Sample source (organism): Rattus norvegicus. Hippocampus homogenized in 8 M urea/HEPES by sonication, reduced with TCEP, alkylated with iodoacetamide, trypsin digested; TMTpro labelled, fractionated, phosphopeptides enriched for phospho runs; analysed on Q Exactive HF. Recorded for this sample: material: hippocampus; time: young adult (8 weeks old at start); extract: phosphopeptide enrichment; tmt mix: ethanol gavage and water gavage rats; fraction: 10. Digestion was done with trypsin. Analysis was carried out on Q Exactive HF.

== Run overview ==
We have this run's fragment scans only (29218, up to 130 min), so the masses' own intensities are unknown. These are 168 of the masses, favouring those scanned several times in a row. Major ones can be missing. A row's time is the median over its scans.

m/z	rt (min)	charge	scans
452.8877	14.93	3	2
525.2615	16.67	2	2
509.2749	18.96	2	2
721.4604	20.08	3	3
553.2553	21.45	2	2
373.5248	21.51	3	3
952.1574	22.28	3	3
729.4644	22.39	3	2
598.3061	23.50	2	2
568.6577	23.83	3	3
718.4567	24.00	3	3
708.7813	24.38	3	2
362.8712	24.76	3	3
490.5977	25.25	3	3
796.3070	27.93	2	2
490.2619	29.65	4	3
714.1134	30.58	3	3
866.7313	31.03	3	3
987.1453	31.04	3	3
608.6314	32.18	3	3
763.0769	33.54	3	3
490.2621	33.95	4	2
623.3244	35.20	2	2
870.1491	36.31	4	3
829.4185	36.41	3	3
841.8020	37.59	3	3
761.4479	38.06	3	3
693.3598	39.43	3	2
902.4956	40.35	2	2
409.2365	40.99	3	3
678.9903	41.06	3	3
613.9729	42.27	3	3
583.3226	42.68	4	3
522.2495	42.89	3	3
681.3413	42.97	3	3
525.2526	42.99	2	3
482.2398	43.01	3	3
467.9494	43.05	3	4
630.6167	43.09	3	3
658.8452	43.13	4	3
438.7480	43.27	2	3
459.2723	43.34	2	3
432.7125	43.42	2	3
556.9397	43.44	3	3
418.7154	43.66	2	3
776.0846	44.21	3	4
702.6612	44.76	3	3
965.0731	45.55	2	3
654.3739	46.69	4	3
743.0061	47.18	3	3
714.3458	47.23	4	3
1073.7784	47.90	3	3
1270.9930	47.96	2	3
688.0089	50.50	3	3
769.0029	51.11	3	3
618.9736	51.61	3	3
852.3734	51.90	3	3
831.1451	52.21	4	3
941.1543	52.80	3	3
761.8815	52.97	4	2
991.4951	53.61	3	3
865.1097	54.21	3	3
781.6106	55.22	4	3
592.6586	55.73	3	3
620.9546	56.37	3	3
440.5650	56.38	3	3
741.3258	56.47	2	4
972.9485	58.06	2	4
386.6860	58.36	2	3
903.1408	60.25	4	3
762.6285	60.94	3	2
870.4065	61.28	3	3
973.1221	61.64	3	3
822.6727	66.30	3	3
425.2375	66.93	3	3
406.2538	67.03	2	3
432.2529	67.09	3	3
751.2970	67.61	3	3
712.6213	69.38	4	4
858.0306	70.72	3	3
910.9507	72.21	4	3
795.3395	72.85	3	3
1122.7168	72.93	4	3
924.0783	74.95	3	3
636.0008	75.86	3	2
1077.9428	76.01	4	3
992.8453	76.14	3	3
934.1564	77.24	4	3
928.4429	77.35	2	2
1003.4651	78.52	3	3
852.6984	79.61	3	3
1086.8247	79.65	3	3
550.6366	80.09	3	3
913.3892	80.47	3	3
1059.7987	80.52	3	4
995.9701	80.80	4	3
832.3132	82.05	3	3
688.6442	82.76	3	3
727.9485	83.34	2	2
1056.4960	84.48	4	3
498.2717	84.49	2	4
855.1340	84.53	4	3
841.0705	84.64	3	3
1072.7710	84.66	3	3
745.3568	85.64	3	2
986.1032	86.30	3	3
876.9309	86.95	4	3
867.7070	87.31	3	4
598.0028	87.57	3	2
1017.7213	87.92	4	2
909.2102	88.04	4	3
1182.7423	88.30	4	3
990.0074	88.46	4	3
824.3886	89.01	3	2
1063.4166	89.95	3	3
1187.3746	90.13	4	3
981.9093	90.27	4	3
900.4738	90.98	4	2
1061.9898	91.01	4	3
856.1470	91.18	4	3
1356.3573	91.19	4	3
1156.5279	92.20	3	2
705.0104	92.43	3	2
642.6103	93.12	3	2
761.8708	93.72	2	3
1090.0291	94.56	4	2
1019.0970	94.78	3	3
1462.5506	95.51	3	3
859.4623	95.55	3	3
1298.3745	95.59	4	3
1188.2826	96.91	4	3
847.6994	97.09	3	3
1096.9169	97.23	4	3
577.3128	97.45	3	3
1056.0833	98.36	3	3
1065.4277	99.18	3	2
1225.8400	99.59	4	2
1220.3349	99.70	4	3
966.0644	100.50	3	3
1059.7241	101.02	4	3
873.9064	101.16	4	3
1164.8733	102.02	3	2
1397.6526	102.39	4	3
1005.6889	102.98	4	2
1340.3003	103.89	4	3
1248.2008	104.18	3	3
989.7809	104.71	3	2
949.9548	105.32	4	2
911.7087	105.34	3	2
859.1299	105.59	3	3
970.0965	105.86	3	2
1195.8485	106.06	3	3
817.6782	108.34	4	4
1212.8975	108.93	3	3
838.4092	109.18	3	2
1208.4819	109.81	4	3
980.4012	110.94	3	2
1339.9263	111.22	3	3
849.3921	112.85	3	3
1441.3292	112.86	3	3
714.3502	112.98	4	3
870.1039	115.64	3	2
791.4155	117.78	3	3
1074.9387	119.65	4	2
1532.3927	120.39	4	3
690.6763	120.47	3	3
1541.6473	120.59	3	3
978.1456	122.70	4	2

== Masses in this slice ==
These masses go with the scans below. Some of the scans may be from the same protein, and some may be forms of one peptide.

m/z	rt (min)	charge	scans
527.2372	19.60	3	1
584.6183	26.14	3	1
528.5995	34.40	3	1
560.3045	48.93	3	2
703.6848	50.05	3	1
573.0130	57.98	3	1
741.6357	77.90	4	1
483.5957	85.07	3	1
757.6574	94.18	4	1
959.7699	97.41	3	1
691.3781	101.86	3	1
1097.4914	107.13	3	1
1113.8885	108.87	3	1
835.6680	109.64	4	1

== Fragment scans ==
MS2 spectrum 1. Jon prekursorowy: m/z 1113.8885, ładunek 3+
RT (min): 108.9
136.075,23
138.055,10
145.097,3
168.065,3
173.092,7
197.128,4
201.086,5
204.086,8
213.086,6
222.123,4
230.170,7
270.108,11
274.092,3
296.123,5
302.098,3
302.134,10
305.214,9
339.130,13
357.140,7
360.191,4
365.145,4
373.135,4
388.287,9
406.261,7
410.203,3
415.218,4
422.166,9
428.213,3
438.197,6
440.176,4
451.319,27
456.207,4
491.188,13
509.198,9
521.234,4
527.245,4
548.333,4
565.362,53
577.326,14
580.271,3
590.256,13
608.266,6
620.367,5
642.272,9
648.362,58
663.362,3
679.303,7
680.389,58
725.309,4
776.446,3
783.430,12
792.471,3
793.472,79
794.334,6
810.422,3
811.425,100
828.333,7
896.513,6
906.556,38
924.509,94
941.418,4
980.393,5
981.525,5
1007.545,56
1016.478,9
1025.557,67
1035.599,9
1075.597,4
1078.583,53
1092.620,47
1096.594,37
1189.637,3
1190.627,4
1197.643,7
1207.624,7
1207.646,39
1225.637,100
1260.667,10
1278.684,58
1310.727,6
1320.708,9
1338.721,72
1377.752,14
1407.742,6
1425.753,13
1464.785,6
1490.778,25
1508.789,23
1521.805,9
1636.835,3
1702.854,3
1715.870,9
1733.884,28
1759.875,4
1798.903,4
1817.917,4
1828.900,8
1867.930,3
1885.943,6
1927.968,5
Peak identities:
451.319 → y1 +K[TMTpro]
565.362 → y2 +N
680.389 → y3 +D
793.472 → y4 +L
906.556 → y5 +I
1035.599 → y6 +E
1092.620 → y7 +G
1207.646 → y8 +D
1278.684 → y9 +A
1377.752 → y10 +V
1464.785 → y11 +S
1521.805 → y12 +G
1636.835 → y13 +D
1733.884 → y14 +P
406.261 → b1 +[TMTpro]-T
577.326 → b3 +GN
648.362 → b4 +A
811.425 → b5 +Y
924.509 → b6 +L
1025.557 → b7 +T
1096.594 → b8 +A
1225.637 → b9 +E
1338.721 → b10 +L
1425.753 → b11 +S
548.333 → y2-NH3
663.362 → y3-NH3
776.446 → y4-NH3
1075.597 → y7-NH3
1189.637 → y8-H2O
1190.627 → y8-NH3
1260.667 → y9-H2O
1715.870 → y14-H2O
1007.545 → b7-H2O
1078.583 → b8-H2O
1207.624 → b9-H2O
1320.708 → b10-H2O
1407.742 → b11-H2O
1508.789 → b12-H3PO4
620.367 → a4
783.430 → a5
896.513 → a6
1197.643 → a9
1310.727 → a10
145.097 → int TA-CO
173.092 → int TA
201.086 → int AE
213.086 → int PD
270.108 → int PDG
302.098 → int DGE
302.134 → int TAE
357.140 → int PDGS
373.135 → int ADGE
415.218 → int LTAE
456.207 → int PDGSV
527.245 → int PDGSVA
136.075 → Y immonium
305.214 → intact tag
First choice: [TMTpro]-TGNAYLTAELST[Phospho]PDGSVADGEILDNK[TMTpro] - 0.95
Protein: Tripartite motif-containing protein 2 (Trim2, D3ZQG6)

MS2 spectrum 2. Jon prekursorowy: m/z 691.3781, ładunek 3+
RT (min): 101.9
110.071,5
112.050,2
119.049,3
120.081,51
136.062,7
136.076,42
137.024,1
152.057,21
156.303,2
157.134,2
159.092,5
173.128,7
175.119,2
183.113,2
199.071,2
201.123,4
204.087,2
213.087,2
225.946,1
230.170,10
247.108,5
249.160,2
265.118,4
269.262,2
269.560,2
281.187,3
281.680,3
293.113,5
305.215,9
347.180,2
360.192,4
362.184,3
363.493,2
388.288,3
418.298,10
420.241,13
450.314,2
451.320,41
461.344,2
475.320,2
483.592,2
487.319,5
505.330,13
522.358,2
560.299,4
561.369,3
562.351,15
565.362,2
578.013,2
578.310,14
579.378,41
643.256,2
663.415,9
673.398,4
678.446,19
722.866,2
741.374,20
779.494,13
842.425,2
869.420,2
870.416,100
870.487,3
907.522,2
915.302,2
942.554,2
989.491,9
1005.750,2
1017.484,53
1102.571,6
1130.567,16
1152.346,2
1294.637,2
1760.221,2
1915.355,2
Peak identities:
451.320 → y1 +K[TMTpro]
579.378 → y2 +Q
678.446 → y3 +V
779.494 → y4 +T
942.554 → y5 +Y
420.241 → b1 +[TMTpro]-N[Deamidated]
578.310 → b3 +GT
741.374 → b4 +Y
870.416 → b5 +E
1017.484 → b6 +F
1130.567 → b7 +L
561.369 → y2-H2O
562.351 → y2-NH3
281.680 → y2-NH3++
560.299 → b3-H2O
842.425 → a5
989.491 → a6
1102.571 → a7
173.128 → int TV-CO
183.113 → int TV-H2O
201.123 → int TV
247.108 → int TY-H2O
265.118 → int TY
293.113 → int YE
120.081 → F immonium
136.076 → Y immonium
305.215 → intact tag
First choice: [TMTpro]-N[Deamidated]GTYEFLYTVQK[TMTpro] - 0.99
Protein: Tripartite motif-containing protein 2 (Trim2, D3ZQG6)

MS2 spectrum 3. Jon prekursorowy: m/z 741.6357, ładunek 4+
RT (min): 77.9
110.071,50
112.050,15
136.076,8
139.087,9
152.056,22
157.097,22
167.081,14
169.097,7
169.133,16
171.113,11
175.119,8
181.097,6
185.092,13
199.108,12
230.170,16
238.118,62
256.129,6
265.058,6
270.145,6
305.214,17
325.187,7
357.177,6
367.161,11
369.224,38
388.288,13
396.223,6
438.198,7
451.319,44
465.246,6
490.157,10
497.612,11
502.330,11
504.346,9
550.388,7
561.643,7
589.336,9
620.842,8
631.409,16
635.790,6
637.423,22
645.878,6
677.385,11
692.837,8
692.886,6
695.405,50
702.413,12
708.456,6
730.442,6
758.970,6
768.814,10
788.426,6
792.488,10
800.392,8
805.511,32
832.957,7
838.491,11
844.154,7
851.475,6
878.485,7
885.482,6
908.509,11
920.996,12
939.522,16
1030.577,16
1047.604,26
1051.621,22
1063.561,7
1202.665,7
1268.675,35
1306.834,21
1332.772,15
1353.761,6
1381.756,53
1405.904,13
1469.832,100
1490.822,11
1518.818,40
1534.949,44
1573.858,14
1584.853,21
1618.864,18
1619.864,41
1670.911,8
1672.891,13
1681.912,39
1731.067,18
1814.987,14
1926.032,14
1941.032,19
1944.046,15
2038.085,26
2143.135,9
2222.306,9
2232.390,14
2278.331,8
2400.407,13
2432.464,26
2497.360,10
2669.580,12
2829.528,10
Peak identities:
175.119 → y1 +R
369.224 → y3 +PP
1051.621 → b7
1268.675 → b9 +GC[Carbamidomethyl]
1381.756 → b10 +L
1518.818 → b11 +H
1619.864 → b12 +T
1944.046 → b15 +PVQ
2143.135 → b18 +AAG
851.475 → y9-H3PO4
1926.032 → b15-H2O
1063.561 → b18-NH3++
1353.761 → a10
1490.822 → a11
325.187 → int PVQ
396.223 → int PVQA
438.198 → int PPADG
110.071 → H immonium
305.214 → intact tag
First choice: [TMTpro]-RPIPPADGC[Carbamidomethyl]LHTPVQAAGLATS[Phospho]PPR - 0.90; [TMTpro]-RPIPPADGC[Carbamidomethyl]LHTPVQAAGLAT[Phospho]SPPR - 0.05
Protein: Phosphatidylinositol 4,5-bisphosphate 5-phosphatase A (Inpp5j, Q9JMC1)

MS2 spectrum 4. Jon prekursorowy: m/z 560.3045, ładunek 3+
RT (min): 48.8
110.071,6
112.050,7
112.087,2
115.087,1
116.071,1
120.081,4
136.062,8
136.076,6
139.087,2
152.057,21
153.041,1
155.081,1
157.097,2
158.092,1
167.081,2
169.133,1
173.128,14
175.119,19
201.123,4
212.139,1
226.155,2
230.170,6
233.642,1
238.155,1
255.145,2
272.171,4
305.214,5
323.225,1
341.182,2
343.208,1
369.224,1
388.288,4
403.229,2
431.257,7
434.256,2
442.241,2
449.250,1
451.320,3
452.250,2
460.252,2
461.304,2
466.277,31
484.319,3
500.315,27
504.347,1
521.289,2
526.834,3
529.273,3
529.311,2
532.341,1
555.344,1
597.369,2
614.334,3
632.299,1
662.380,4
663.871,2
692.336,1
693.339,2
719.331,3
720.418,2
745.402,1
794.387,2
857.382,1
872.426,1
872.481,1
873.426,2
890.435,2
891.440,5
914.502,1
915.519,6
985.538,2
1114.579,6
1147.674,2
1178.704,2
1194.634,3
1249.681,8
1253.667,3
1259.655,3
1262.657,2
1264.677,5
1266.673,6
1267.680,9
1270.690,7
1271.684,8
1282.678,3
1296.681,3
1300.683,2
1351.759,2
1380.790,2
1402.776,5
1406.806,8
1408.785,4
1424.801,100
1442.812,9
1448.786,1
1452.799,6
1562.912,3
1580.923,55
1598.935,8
Peak identities:
175.119 → y1 +R
403.229 → y3 +LD
434.256 → b1 +[TMTpro]-E
521.289 → b2 +S
526.834 → b4++ +VK[TMTpro]
555.344 → b5++ +G
158.092 → y1-NH3
529.273 → y5-H3PO4
1147.674 → y8-H3PO4
1178.704 → b6-H3PO4
1259.655 → b6-NH3
1406.806 → b8-H3PO4
112.087 → R-NH3 immonium
305.214 → intact tag
First choice: [TMTpro]-ESVK[TMTpro]GS[Phospho]LDR - 0.70
Protein: DCN1-like protein (Dcun1d1, A0A8I5ZYZ4), if the peptide is right

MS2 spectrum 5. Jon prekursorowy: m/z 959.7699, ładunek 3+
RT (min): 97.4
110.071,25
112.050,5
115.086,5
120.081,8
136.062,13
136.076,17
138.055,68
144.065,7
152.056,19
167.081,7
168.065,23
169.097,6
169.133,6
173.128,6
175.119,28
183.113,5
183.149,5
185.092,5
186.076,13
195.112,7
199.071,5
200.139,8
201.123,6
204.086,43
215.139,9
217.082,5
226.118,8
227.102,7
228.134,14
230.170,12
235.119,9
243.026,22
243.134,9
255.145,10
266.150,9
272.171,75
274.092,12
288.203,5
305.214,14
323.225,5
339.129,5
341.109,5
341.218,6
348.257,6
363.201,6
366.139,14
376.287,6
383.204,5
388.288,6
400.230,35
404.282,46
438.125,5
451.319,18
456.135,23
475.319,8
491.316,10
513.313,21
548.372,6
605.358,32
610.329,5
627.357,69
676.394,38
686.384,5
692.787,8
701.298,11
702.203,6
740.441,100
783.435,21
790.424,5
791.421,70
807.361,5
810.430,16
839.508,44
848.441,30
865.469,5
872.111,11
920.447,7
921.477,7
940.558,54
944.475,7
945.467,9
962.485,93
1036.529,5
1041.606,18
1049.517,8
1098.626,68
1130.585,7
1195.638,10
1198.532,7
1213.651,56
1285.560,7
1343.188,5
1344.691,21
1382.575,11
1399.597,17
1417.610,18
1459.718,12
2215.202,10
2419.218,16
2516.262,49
Peak identities:
175.119 → y1 +R
272.171 → y2 +P
400.230 → y3 +Q
513.313 → y4 +L
627.357 → y5 +N
740.441 → y6 +L
839.508 → y7 +V
940.558 → y8 +T
1041.606 → y9 +T
1098.626 → y10 +G
1213.651 → y11 +D
1344.691 → y12 +M
1459.718 → y13 +D
404.282 → b1 +[TMTpro]-V
491.316 → b2 +S
605.358 → b3 +N
676.394 → b4 +A
791.421 → b5 +D
848.441 → b6 +G
962.485 → b7 +N
1049.517 → b8 +S
255.145 → y2-NH3
383.204 → y3-NH3
610.329 → y5-NH3
1195.638 → y11-H2O
944.475 → b7-H2O
376.287 → a1
173.128 → int TV-CO
183.113 → int TV-H2O
200.139 → int LN-CO
201.123 → int TV
226.118 → int QP
228.134 → int LN
341.218 → int LNL
305.214 → intact tag
First choice: [TMTpro]-VSNADGNSS[Phospho]DSDMDGTTVLNLQPR - 0.55; [TMTpro]-VSNADGNSSDS[Phospho]DMDGTTVLNLQPR - 0.40
Protein: Sodium/hydrogen exchanger 2 (Slc9a2, P48763)

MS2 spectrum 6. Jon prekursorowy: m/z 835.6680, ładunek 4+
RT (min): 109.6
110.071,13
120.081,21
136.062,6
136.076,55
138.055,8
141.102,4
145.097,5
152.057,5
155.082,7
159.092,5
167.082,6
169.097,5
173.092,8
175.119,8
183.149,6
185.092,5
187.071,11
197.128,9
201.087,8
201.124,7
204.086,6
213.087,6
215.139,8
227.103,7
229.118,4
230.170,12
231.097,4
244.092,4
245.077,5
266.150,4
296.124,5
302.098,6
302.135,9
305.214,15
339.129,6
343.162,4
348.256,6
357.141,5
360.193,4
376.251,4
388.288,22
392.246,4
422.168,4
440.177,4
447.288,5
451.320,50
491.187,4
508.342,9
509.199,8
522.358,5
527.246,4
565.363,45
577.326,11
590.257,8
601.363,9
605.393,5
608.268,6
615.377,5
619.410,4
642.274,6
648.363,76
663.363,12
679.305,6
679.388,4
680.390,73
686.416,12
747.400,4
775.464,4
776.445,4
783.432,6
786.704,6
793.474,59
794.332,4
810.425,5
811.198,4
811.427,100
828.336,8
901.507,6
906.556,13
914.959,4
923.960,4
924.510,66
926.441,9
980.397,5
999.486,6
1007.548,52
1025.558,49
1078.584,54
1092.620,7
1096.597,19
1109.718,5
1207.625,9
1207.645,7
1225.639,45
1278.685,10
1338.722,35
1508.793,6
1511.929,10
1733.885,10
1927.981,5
The same neutral mass as scan 1, at another charge. The peaks in common include that scan's y2, y3, y4, y5, y7, y8, y9 and y14.
Peak identities:
451.320 → y1 +K[TMTpro]
565.363 → y2 +N
680.390 → y3 +D
793.474 → y4 +L
906.556 → y5 +I
1092.620 → y7 +GE
1207.645 → y8 +D
1278.685 → y9 +A
1733.885 → y14
577.326 → b3 +[TMTpro]-TGN
648.363 → b4 +A
811.427 → b5 +Y
924.510 → b6 +L
1025.558 → b7 +T
1096.597 → b8 +A
1225.639 → b9 +E
1338.722 → b10 +L
663.363 → y3-NH3
775.464 → y4-H2O
776.445 → y4-NH3
1007.548 → b7-H2O
1078.584 → b8-H2O
1207.625 → b9-H2O
1508.793 → b12-H3PO4
783.432 → a5
145.097 → int TA-CO
155.082 → int TA-H2O
173.092 → int TA
185.092 → int PD-CO
187.071 → int AD
197.128 → int LT-H2O
201.087 → int AE
201.124 → int LS
213.087 → int PD
215.139 → int LT
229.118 → int LD
244.092 → int ADG
302.098 → int DGE
302.135 → int TAE
343.162 → int LDN
357.141 → int PDGS
527.246 → int PDGSVA
136.076 → Y immonium
305.214 → intact tag
First choice: [TMTpro]-TGNAYLTAELST[Phospho]PDGSVADGEILDNK[TMTpro] - 0.50; [TMTpro]-TGNAYLTAELS[Phospho]TPDGSVADGEILDNK[TMTpro] - 0.40; [TMTpro]-TGNAYLTAELSTPDGS[Phospho]VADGEILDNK[TMTpro] - 0.05
Protein: Tripartite motif-containing protein 2 (Trim2, D3ZQG6)

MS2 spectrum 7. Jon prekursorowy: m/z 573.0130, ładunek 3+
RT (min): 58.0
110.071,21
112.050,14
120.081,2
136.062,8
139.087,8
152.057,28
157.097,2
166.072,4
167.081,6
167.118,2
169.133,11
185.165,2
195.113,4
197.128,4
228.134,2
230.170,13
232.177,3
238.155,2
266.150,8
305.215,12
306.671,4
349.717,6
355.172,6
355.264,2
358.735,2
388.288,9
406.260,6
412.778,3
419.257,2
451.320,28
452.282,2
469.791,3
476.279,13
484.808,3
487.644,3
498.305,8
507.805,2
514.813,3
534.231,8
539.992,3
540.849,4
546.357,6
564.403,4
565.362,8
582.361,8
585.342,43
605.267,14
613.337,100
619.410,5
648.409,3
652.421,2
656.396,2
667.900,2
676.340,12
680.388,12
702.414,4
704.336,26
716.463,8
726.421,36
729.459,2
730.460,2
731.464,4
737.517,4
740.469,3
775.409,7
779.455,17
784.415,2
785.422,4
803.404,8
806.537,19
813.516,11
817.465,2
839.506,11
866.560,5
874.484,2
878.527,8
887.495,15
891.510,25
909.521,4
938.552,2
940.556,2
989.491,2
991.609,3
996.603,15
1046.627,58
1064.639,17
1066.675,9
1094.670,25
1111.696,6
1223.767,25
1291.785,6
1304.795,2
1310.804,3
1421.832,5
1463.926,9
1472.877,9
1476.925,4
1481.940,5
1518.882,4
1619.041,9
Peak identities:
451.320 → y1 +K[TMTpro]
565.362 → y2 +N
680.388 → y3 +D
779.455 → y4 +V
878.527 → y5 +V
991.609 → y6 +I
419.257 → b1 +[TMTpro]-N
476.279 → b2 +G
613.337 → b3 +H
726.421 → b4 +I
839.506 → b5 +I
469.791 → b6++ +V
585.342 → a3
110.071 → H immonium
305.215 → intact tag
First choice: [TMTpro]-NGHIIVVDNK[TMTpro] - 0.99
Protein: Tripartite motif-containing protein 2 (Trim2, D3ZQG6) (or a close relative)

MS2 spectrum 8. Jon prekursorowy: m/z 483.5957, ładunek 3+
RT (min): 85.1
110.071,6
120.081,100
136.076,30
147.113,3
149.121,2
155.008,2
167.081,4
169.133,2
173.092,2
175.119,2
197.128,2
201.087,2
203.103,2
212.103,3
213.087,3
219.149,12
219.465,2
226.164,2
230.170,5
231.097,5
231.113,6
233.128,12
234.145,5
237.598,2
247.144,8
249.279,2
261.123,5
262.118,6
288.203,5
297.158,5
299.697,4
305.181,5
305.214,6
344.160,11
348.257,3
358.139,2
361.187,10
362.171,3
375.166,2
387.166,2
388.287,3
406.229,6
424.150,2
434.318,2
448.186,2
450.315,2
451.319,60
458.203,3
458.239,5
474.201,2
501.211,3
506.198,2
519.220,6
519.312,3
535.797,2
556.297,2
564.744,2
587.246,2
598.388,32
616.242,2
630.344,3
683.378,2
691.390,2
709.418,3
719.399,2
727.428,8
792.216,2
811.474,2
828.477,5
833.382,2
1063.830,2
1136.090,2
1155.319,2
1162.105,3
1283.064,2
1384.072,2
Peak identities:
451.319 → y1 +K[TMTpro]
226.164 → y1++
598.388 → y2 +F
299.697 → y2++
727.428 → y3 +E
828.477 → y4 +T
247.144 → b2 +VF
361.187 → b3 +N
458.239 → b4 +P
709.418 → y3-H2O
406.229 → y4-NH3++
535.797 → y6-H2O++
344.160 → b3-NH3
833.382 → b7-H2O
219.149 → a2
203.103 → int TE-CO
212.103 → int NP
213.087 → int TE-H2O
231.097 → int TE
233.128 → int PY-CO
261.123 → int PY
262.118 → int FN
362.171 → int PYT
375.166 → int NPY
120.081 → F immonium
136.076 → Y immonium
305.214 → intact tag
First choice: VFNPYTEFK[TMTpro] - 0.99
Protein: EF-hand domain-containing protein D2 (Efhd2, Q4FZY0)

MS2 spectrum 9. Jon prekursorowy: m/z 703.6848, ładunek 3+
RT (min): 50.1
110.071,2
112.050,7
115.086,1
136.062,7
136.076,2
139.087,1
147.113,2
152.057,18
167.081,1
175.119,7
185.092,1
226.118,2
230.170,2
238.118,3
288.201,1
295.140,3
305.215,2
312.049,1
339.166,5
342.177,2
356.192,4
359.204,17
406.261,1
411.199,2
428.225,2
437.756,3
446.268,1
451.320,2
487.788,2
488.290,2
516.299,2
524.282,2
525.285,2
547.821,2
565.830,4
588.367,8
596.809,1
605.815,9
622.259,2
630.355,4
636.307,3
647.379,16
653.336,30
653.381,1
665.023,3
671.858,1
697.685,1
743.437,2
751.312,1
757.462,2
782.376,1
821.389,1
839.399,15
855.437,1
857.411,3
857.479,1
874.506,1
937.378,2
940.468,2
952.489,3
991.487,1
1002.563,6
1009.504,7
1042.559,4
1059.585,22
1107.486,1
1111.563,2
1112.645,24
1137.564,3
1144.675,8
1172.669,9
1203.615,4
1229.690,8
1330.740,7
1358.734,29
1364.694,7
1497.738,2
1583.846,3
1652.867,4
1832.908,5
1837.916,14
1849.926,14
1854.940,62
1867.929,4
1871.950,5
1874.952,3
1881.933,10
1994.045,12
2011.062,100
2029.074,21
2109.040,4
Peak identities:
175.119 → y1 +R
359.204 → y3 +PS
751.312 → y6 +PQS[Phospho]
937.378 → y8 +GE
1107.486 → y10 +GI
647.379 → b3 +[TMTpro]-RAD
874.506 → b5 +LN
437.756 → b5++
1002.563 → b6 +Q
1059.585 → b7 +G
1172.669 → b8 +I
1229.690 → b9 +G
1358.734 → b10 +E
1583.846 → b12 +PQ
342.177 → y3-NH3
428.225 → y4-H3PO4
653.336 → y6-H3PO4
782.376 → y7-H3PO4
839.399 → y8-H3PO4
952.489 → y9-H3PO4
1009.504 → y10-H3PO4
1137.564 → y11-H3PO4
1364.694 → y13-H3PO4
630.355 → b3-NH3
743.437 → b4-NH3
857.479 → b5-NH3
1042.559 → b7-NH3
1652.867 → b13-H3PO4
1144.675 → a8
1330.740 → a10
697.685 → p-H2O+++
2109.040 → p
356.192 → int LNQ
305.215 → intact tag
First choice: [TMTpro]-RADLNQGIGEPQS[Phospho]PSR - 0.99
Protein: EF-hand domain-containing protein D2 (Efhd2, Q4FZY0)

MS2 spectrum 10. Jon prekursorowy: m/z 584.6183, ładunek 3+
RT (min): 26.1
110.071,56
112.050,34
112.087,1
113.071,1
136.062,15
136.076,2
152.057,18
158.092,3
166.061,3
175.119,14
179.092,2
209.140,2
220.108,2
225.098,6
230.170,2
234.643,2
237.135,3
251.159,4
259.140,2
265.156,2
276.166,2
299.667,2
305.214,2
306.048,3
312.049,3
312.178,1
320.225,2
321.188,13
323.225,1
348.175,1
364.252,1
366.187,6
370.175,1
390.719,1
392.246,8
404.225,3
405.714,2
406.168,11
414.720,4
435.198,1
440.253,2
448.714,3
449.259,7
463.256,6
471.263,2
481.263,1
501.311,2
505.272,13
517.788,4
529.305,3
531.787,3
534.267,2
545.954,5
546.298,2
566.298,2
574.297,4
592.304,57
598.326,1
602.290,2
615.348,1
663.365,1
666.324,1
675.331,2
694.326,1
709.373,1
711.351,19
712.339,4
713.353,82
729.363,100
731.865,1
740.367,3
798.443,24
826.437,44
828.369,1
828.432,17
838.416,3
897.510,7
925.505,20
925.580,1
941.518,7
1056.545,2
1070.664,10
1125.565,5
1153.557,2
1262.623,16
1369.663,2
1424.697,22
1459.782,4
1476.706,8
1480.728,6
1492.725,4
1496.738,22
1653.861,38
Peak identities:
175.119 → y1 +R
276.166 → y2 +T
404.225 → y3 +Q
505.272 → y4 +T
592.304 → y5 +S
729.363 → y6 +H
828.432 → y7 +V
414.720 → y7++
941.518 → y8 +L
471.263 → y8++
1056.545 → y9 +D
392.246 → b1 +[TMTpro]-S
529.305 → b2 +H
265.156 → b2++
406.168 → b4++ +S[Phospho]D
158.092 → y1-NH3
259.140 → y2-NH3
574.297 → y5-H2O
711.351 → y6-H2O
712.339 → y6-NH3
405.714 → y7-H2O++
1125.565 → y10-H3PO4
1262.623 → y11-H3PO4
598.326 → b3-H3PO4
299.667 → b3-H3PO4++
713.353 → b4-H3PO4
826.437 → b5-H3PO4
925.505 → b6-H3PO4
463.256 → b6-H3PO4++
531.787 → b7-H3PO4++
364.252 → a1
501.311 → a2
209.140 → int VH-CO
225.098 → int HS
237.135 → int VH
110.071 → H immonium
112.087 → R-NH3 immonium
305.214 → intact tag
First choice: [TMTpro]-SHS[Phospho]DLVHSTQTR - 0.99
Protein: G protein regulated inducer of neurite outgrowth 2 (Gprin2, D3ZH78)

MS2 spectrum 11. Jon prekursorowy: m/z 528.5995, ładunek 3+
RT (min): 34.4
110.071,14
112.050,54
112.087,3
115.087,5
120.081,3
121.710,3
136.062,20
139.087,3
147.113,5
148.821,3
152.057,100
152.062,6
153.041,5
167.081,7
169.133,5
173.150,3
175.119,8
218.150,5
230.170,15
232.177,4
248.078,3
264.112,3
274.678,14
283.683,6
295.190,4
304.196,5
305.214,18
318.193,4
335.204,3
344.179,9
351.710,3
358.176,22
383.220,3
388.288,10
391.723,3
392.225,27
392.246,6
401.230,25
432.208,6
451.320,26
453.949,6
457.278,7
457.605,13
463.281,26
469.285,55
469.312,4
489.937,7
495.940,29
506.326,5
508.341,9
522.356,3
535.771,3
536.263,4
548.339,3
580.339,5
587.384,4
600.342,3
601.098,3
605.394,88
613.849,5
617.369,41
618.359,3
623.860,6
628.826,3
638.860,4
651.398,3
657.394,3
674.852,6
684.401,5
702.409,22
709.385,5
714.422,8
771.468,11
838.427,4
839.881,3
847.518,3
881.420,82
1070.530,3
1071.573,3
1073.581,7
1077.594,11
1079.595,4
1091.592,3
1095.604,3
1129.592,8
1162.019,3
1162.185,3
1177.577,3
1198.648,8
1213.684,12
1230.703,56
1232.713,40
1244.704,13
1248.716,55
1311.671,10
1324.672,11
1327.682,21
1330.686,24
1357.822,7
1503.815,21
Peak identities:
451.320 → y1 +K[TMTpro]
508.341 → y2 +G
605.394 → y3 +P
392.246 → b1 +[TMTpro]-S
274.678 → b2++ +R
358.176 → b3++ +S[Phospho]
587.384 → y3-H2O
771.468 → y5-H3PO4
617.369 → b3-H3PO4
714.422 → b4-H3PO4
881.420 → b5-H3PO4
495.940 → p-H3PO4+++
112.087 → R-NH3 immonium
305.214 → intact tag
First choice: [TMTpro]-SRS[Phospho]PS[Phospho]PGK[TMTpro] - 0.99
Protein: Phosphatidylinositol 4,5-bisphosphate 5-phosphatase A (Inpp5j, Q9JMC1)

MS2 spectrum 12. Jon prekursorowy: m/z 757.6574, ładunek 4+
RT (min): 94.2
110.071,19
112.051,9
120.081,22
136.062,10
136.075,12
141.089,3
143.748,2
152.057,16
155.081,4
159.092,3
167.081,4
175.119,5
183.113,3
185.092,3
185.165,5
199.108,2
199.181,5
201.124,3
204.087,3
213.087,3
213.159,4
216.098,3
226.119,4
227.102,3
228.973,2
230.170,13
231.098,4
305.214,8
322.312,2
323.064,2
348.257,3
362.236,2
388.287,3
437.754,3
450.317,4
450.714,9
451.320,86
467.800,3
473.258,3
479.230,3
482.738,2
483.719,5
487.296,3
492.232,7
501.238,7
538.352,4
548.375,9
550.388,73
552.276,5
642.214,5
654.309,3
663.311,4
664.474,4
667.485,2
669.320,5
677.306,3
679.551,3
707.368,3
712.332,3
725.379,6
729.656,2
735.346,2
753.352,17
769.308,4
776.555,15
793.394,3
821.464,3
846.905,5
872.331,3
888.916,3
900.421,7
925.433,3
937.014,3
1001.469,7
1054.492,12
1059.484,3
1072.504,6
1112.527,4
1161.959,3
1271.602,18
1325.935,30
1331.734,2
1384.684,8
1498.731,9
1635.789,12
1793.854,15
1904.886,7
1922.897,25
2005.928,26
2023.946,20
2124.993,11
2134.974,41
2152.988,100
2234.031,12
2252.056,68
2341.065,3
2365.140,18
Peak identities:
451.320 → y1 +K[TMTpro]
550.388 → y2 +V
776.555 → y4 +LL
552.276 → b2 +[TMTpro]-SC[Carbamidomethyl]
753.352 → b4 +SN
900.421 → b5 +F
1001.469 → b6 +T
1072.504 → b7 +A
1271.602 → b9 +QA
1384.684 → b10 +L
1498.731 → b11 +N
1635.789 → b12 +H
846.905 → b13++ +G
1793.854 → b14 +T
1922.897 → b15 +E
2023.946 → b16 +T
2152.988 → b17 +E
2252.056 → b18 +V
2365.140 → b19 +L
735.346 → b4-H2O
1054.492 → b7-H2O
888.916 → b14-NH3++
1904.886 → b15-H2O
2005.928 → b16-H2O
2134.974 → b17-H2O
2234.031 → b18-H2O
2124.993 → a17
185.165 → int VL-CO
213.087 → int TE-H2O
213.159 → int VL
231.098 → int TE
110.071 → H immonium
120.081 → F immonium
305.214 → intact tag
First choice: [TMTpro]-SC[Carbamidomethyl]SNFTAQALNHGTETEVLLVK[TMTpro] - 0.99
Protein: Tripartite motif-containing protein 2 (Trim2, D3ZQG6)

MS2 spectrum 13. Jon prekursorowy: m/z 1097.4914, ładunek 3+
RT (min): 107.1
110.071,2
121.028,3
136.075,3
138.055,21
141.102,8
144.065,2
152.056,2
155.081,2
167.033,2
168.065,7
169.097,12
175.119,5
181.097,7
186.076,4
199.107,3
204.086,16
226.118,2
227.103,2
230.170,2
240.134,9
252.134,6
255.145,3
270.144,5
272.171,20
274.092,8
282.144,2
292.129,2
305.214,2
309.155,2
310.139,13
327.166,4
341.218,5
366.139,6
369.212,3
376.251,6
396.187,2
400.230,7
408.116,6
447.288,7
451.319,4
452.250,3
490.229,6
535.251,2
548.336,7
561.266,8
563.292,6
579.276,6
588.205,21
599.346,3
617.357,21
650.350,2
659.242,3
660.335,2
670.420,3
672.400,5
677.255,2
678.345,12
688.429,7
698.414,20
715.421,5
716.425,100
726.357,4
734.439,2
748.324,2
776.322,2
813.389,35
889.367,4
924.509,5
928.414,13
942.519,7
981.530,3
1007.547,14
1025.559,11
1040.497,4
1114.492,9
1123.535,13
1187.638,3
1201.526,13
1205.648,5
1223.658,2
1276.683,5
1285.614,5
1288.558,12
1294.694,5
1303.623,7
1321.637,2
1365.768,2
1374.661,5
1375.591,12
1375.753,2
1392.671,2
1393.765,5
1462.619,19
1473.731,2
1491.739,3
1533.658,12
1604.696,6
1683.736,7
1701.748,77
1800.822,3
Peak identities:
175.119 → y1 +R
272.171 → y2 +P
400.230 → y3 +Q
563.292 → y4 +Y
726.357 → y5 +Y
813.389 → y6 +S
928.414 → y7 +D
1114.492 → y8 +W
1201.526 → y9 +S
1288.558 → y10 +S
1375.591 → y11 +S
1462.619 → y12 +S
1533.658 → y13 +A
1604.696 → y14 +A
1701.748 → y15 +P
1800.822 → y16 +V
376.251 → b1 +[TMTpro]-A
447.288 → b2 +A
548.336 → b3 +T
1040.497 → b7
255.145 → y2-NH3
1683.736 → y15-H2O
617.357 → b4-H3PO4
716.425 → b5-H3PO4
942.519 → b7-H3PO4
1123.535 → b8-H3PO4
1321.637 → b10-H3PO4
1392.671 → b11-H3PO4
1491.739 → b12-H3PO4
141.102 → int PA-CO
169.097 → int PA
181.097 → int PT-H2O
199.107 → int PT
226.118 → int QP
227.103 → int PE
240.134 → int PAA
252.134 → int PTA-H2O
270.144 → int PTA
292.129 → int YQ
327.166 → int PAAS
369.212 → int PTAV
408.116 → int PET[Phospho]
677.255 → int PET[Phospho]PTA
136.075 → Y immonium
305.214 → intact tag
First choice: [TMTpro]-AATS[Phospho]VPET[Phospho]PTAVPAASSSSWDSYYQPR - 0.95
Protein: Phosphatidylserine lipase ABHD16A (Abhd16a, Q6MG55)

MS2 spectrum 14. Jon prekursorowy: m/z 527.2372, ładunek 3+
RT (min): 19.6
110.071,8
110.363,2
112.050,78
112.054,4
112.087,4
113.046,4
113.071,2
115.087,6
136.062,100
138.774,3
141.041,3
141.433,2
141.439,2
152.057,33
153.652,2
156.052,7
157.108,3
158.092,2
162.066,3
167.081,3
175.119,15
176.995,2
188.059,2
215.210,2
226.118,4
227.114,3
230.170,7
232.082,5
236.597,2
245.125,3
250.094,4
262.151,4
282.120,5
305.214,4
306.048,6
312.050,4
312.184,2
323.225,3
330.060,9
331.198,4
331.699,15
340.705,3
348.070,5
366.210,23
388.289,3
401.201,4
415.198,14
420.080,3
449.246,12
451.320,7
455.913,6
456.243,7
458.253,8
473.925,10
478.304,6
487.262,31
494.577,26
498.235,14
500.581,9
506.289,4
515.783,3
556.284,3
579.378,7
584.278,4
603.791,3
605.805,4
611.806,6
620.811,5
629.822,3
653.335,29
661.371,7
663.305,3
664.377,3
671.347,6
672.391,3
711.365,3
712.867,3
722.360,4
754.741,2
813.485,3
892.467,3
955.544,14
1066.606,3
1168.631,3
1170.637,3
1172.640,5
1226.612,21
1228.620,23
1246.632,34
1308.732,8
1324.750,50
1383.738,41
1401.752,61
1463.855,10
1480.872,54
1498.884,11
Peak identities:
175.119 → y1 +R
262.151 → y2 +S
487.262 → y4 +PQ
506.289 → b3 +[TMTpro]-GGS
331.699 → b4++ +R
415.198 → b5++ +S[Phospho]
157.108 → y1-H2O
158.092 → y1-NH3
245.125 → y2-NH3
556.284 → y5-H3PO4
653.335 → y6-H3PO4
366.210 → b5-H3PO4++
498.235 → b7-H3PO4++
494.577 → p-H3PO4+++
112.087 → R-NH3 immonium
305.214 → intact tag
First choice: [TMTpro]-GGSRS[Phospho]PS[Phospho]PQSR - 0.99
Protein: Phosphatidylinositol 4,5-bisphosphate 5-phosphatase A (Inpp5j, Q9JMC1)

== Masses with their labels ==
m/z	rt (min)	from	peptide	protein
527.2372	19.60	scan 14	[TMTpro]-GGSRS[Phospho]PS[Phospho]PQSR	Inpp5j
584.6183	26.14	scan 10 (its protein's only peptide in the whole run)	[TMTpro]-SHS[Phospho]DLVHSTQTR	Gprin2 (rests on one peptide)
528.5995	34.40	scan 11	[TMTpro]-SRS[Phospho]PS[Phospho]PGK[TMTpro]	Inpp5j
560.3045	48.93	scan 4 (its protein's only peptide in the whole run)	[TMTpro]-ESVK[TMTpro]GS[Phospho]LDR (uncertain)	Dcun1d1, if the peptide is right (rests on one peptide)
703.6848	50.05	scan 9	[TMTpro]-RADLNQGIGEPQS[Phospho]PSR	Efhd2
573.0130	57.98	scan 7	[TMTpro]-NGHIIVVDNK[TMTpro]	Trim2 (or a close relative)
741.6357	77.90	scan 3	[TMTpro]-RPIPPADGC[Carbamidomethyl]LHTPVQAAGLATS[Phospho]PPR (site uncertain)	Inpp5j
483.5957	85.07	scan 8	VFNPYTEFK[TMTpro]	Efhd2
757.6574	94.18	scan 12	[TMTpro]-SC[Carbamidomethyl]SNFTAQALNHGTETEVLLVK[TMTpro]	Trim2
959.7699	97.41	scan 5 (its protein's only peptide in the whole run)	[TMTpro]-VSNADGNSS[Phospho]DSDMDGTTVLNLQPR (site uncertain)	Slc9a2 (rests on one peptide)
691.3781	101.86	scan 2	[TMTpro]-N[Deamidated]GTYEFLYTVQK[TMTpro]	Trim2
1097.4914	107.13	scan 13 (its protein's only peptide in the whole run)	[TMTpro]-AATS[Phospho]VPET[Phospho]PTAVPAASSSSWDSYYQPR	Abhd16a (rests on one peptide)
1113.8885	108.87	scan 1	[TMTpro]-TGNAYLTAELST[Phospho]PDGSVADGEILDNK[TMTpro]	Trim2
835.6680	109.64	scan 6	[TMTpro]-TGNAYLTAELST[Phospho]PDGSVADGEILDNK[TMTpro] (site uncertain)	Trim2

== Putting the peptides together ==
- Scans 1, 2, 6, 7 and 12: 4 peptides of Tripartite motif-containing protein 2 (Trim2, D3ZQG6). These scans cover residues 253-274, 360-397 and 586-595 of its 744 residues. 1 of the peptides could also come from a close relative.
- Scans 3, 11 and 14: 3 peptides of Phosphatidylinositol 4,5-bisphosphate 5-phosphatase A (Inpp5j, Q9JMC1). These scans cover residues 245-269, 868-875 and 903-913 of its 1001 residues.
- Scans 8 and 9: 2 peptides of EF-hand domain-containing protein D2 (Efhd2, Q4FZY0). These scans cover residues 61-76 and 78-86 of its 239 residues.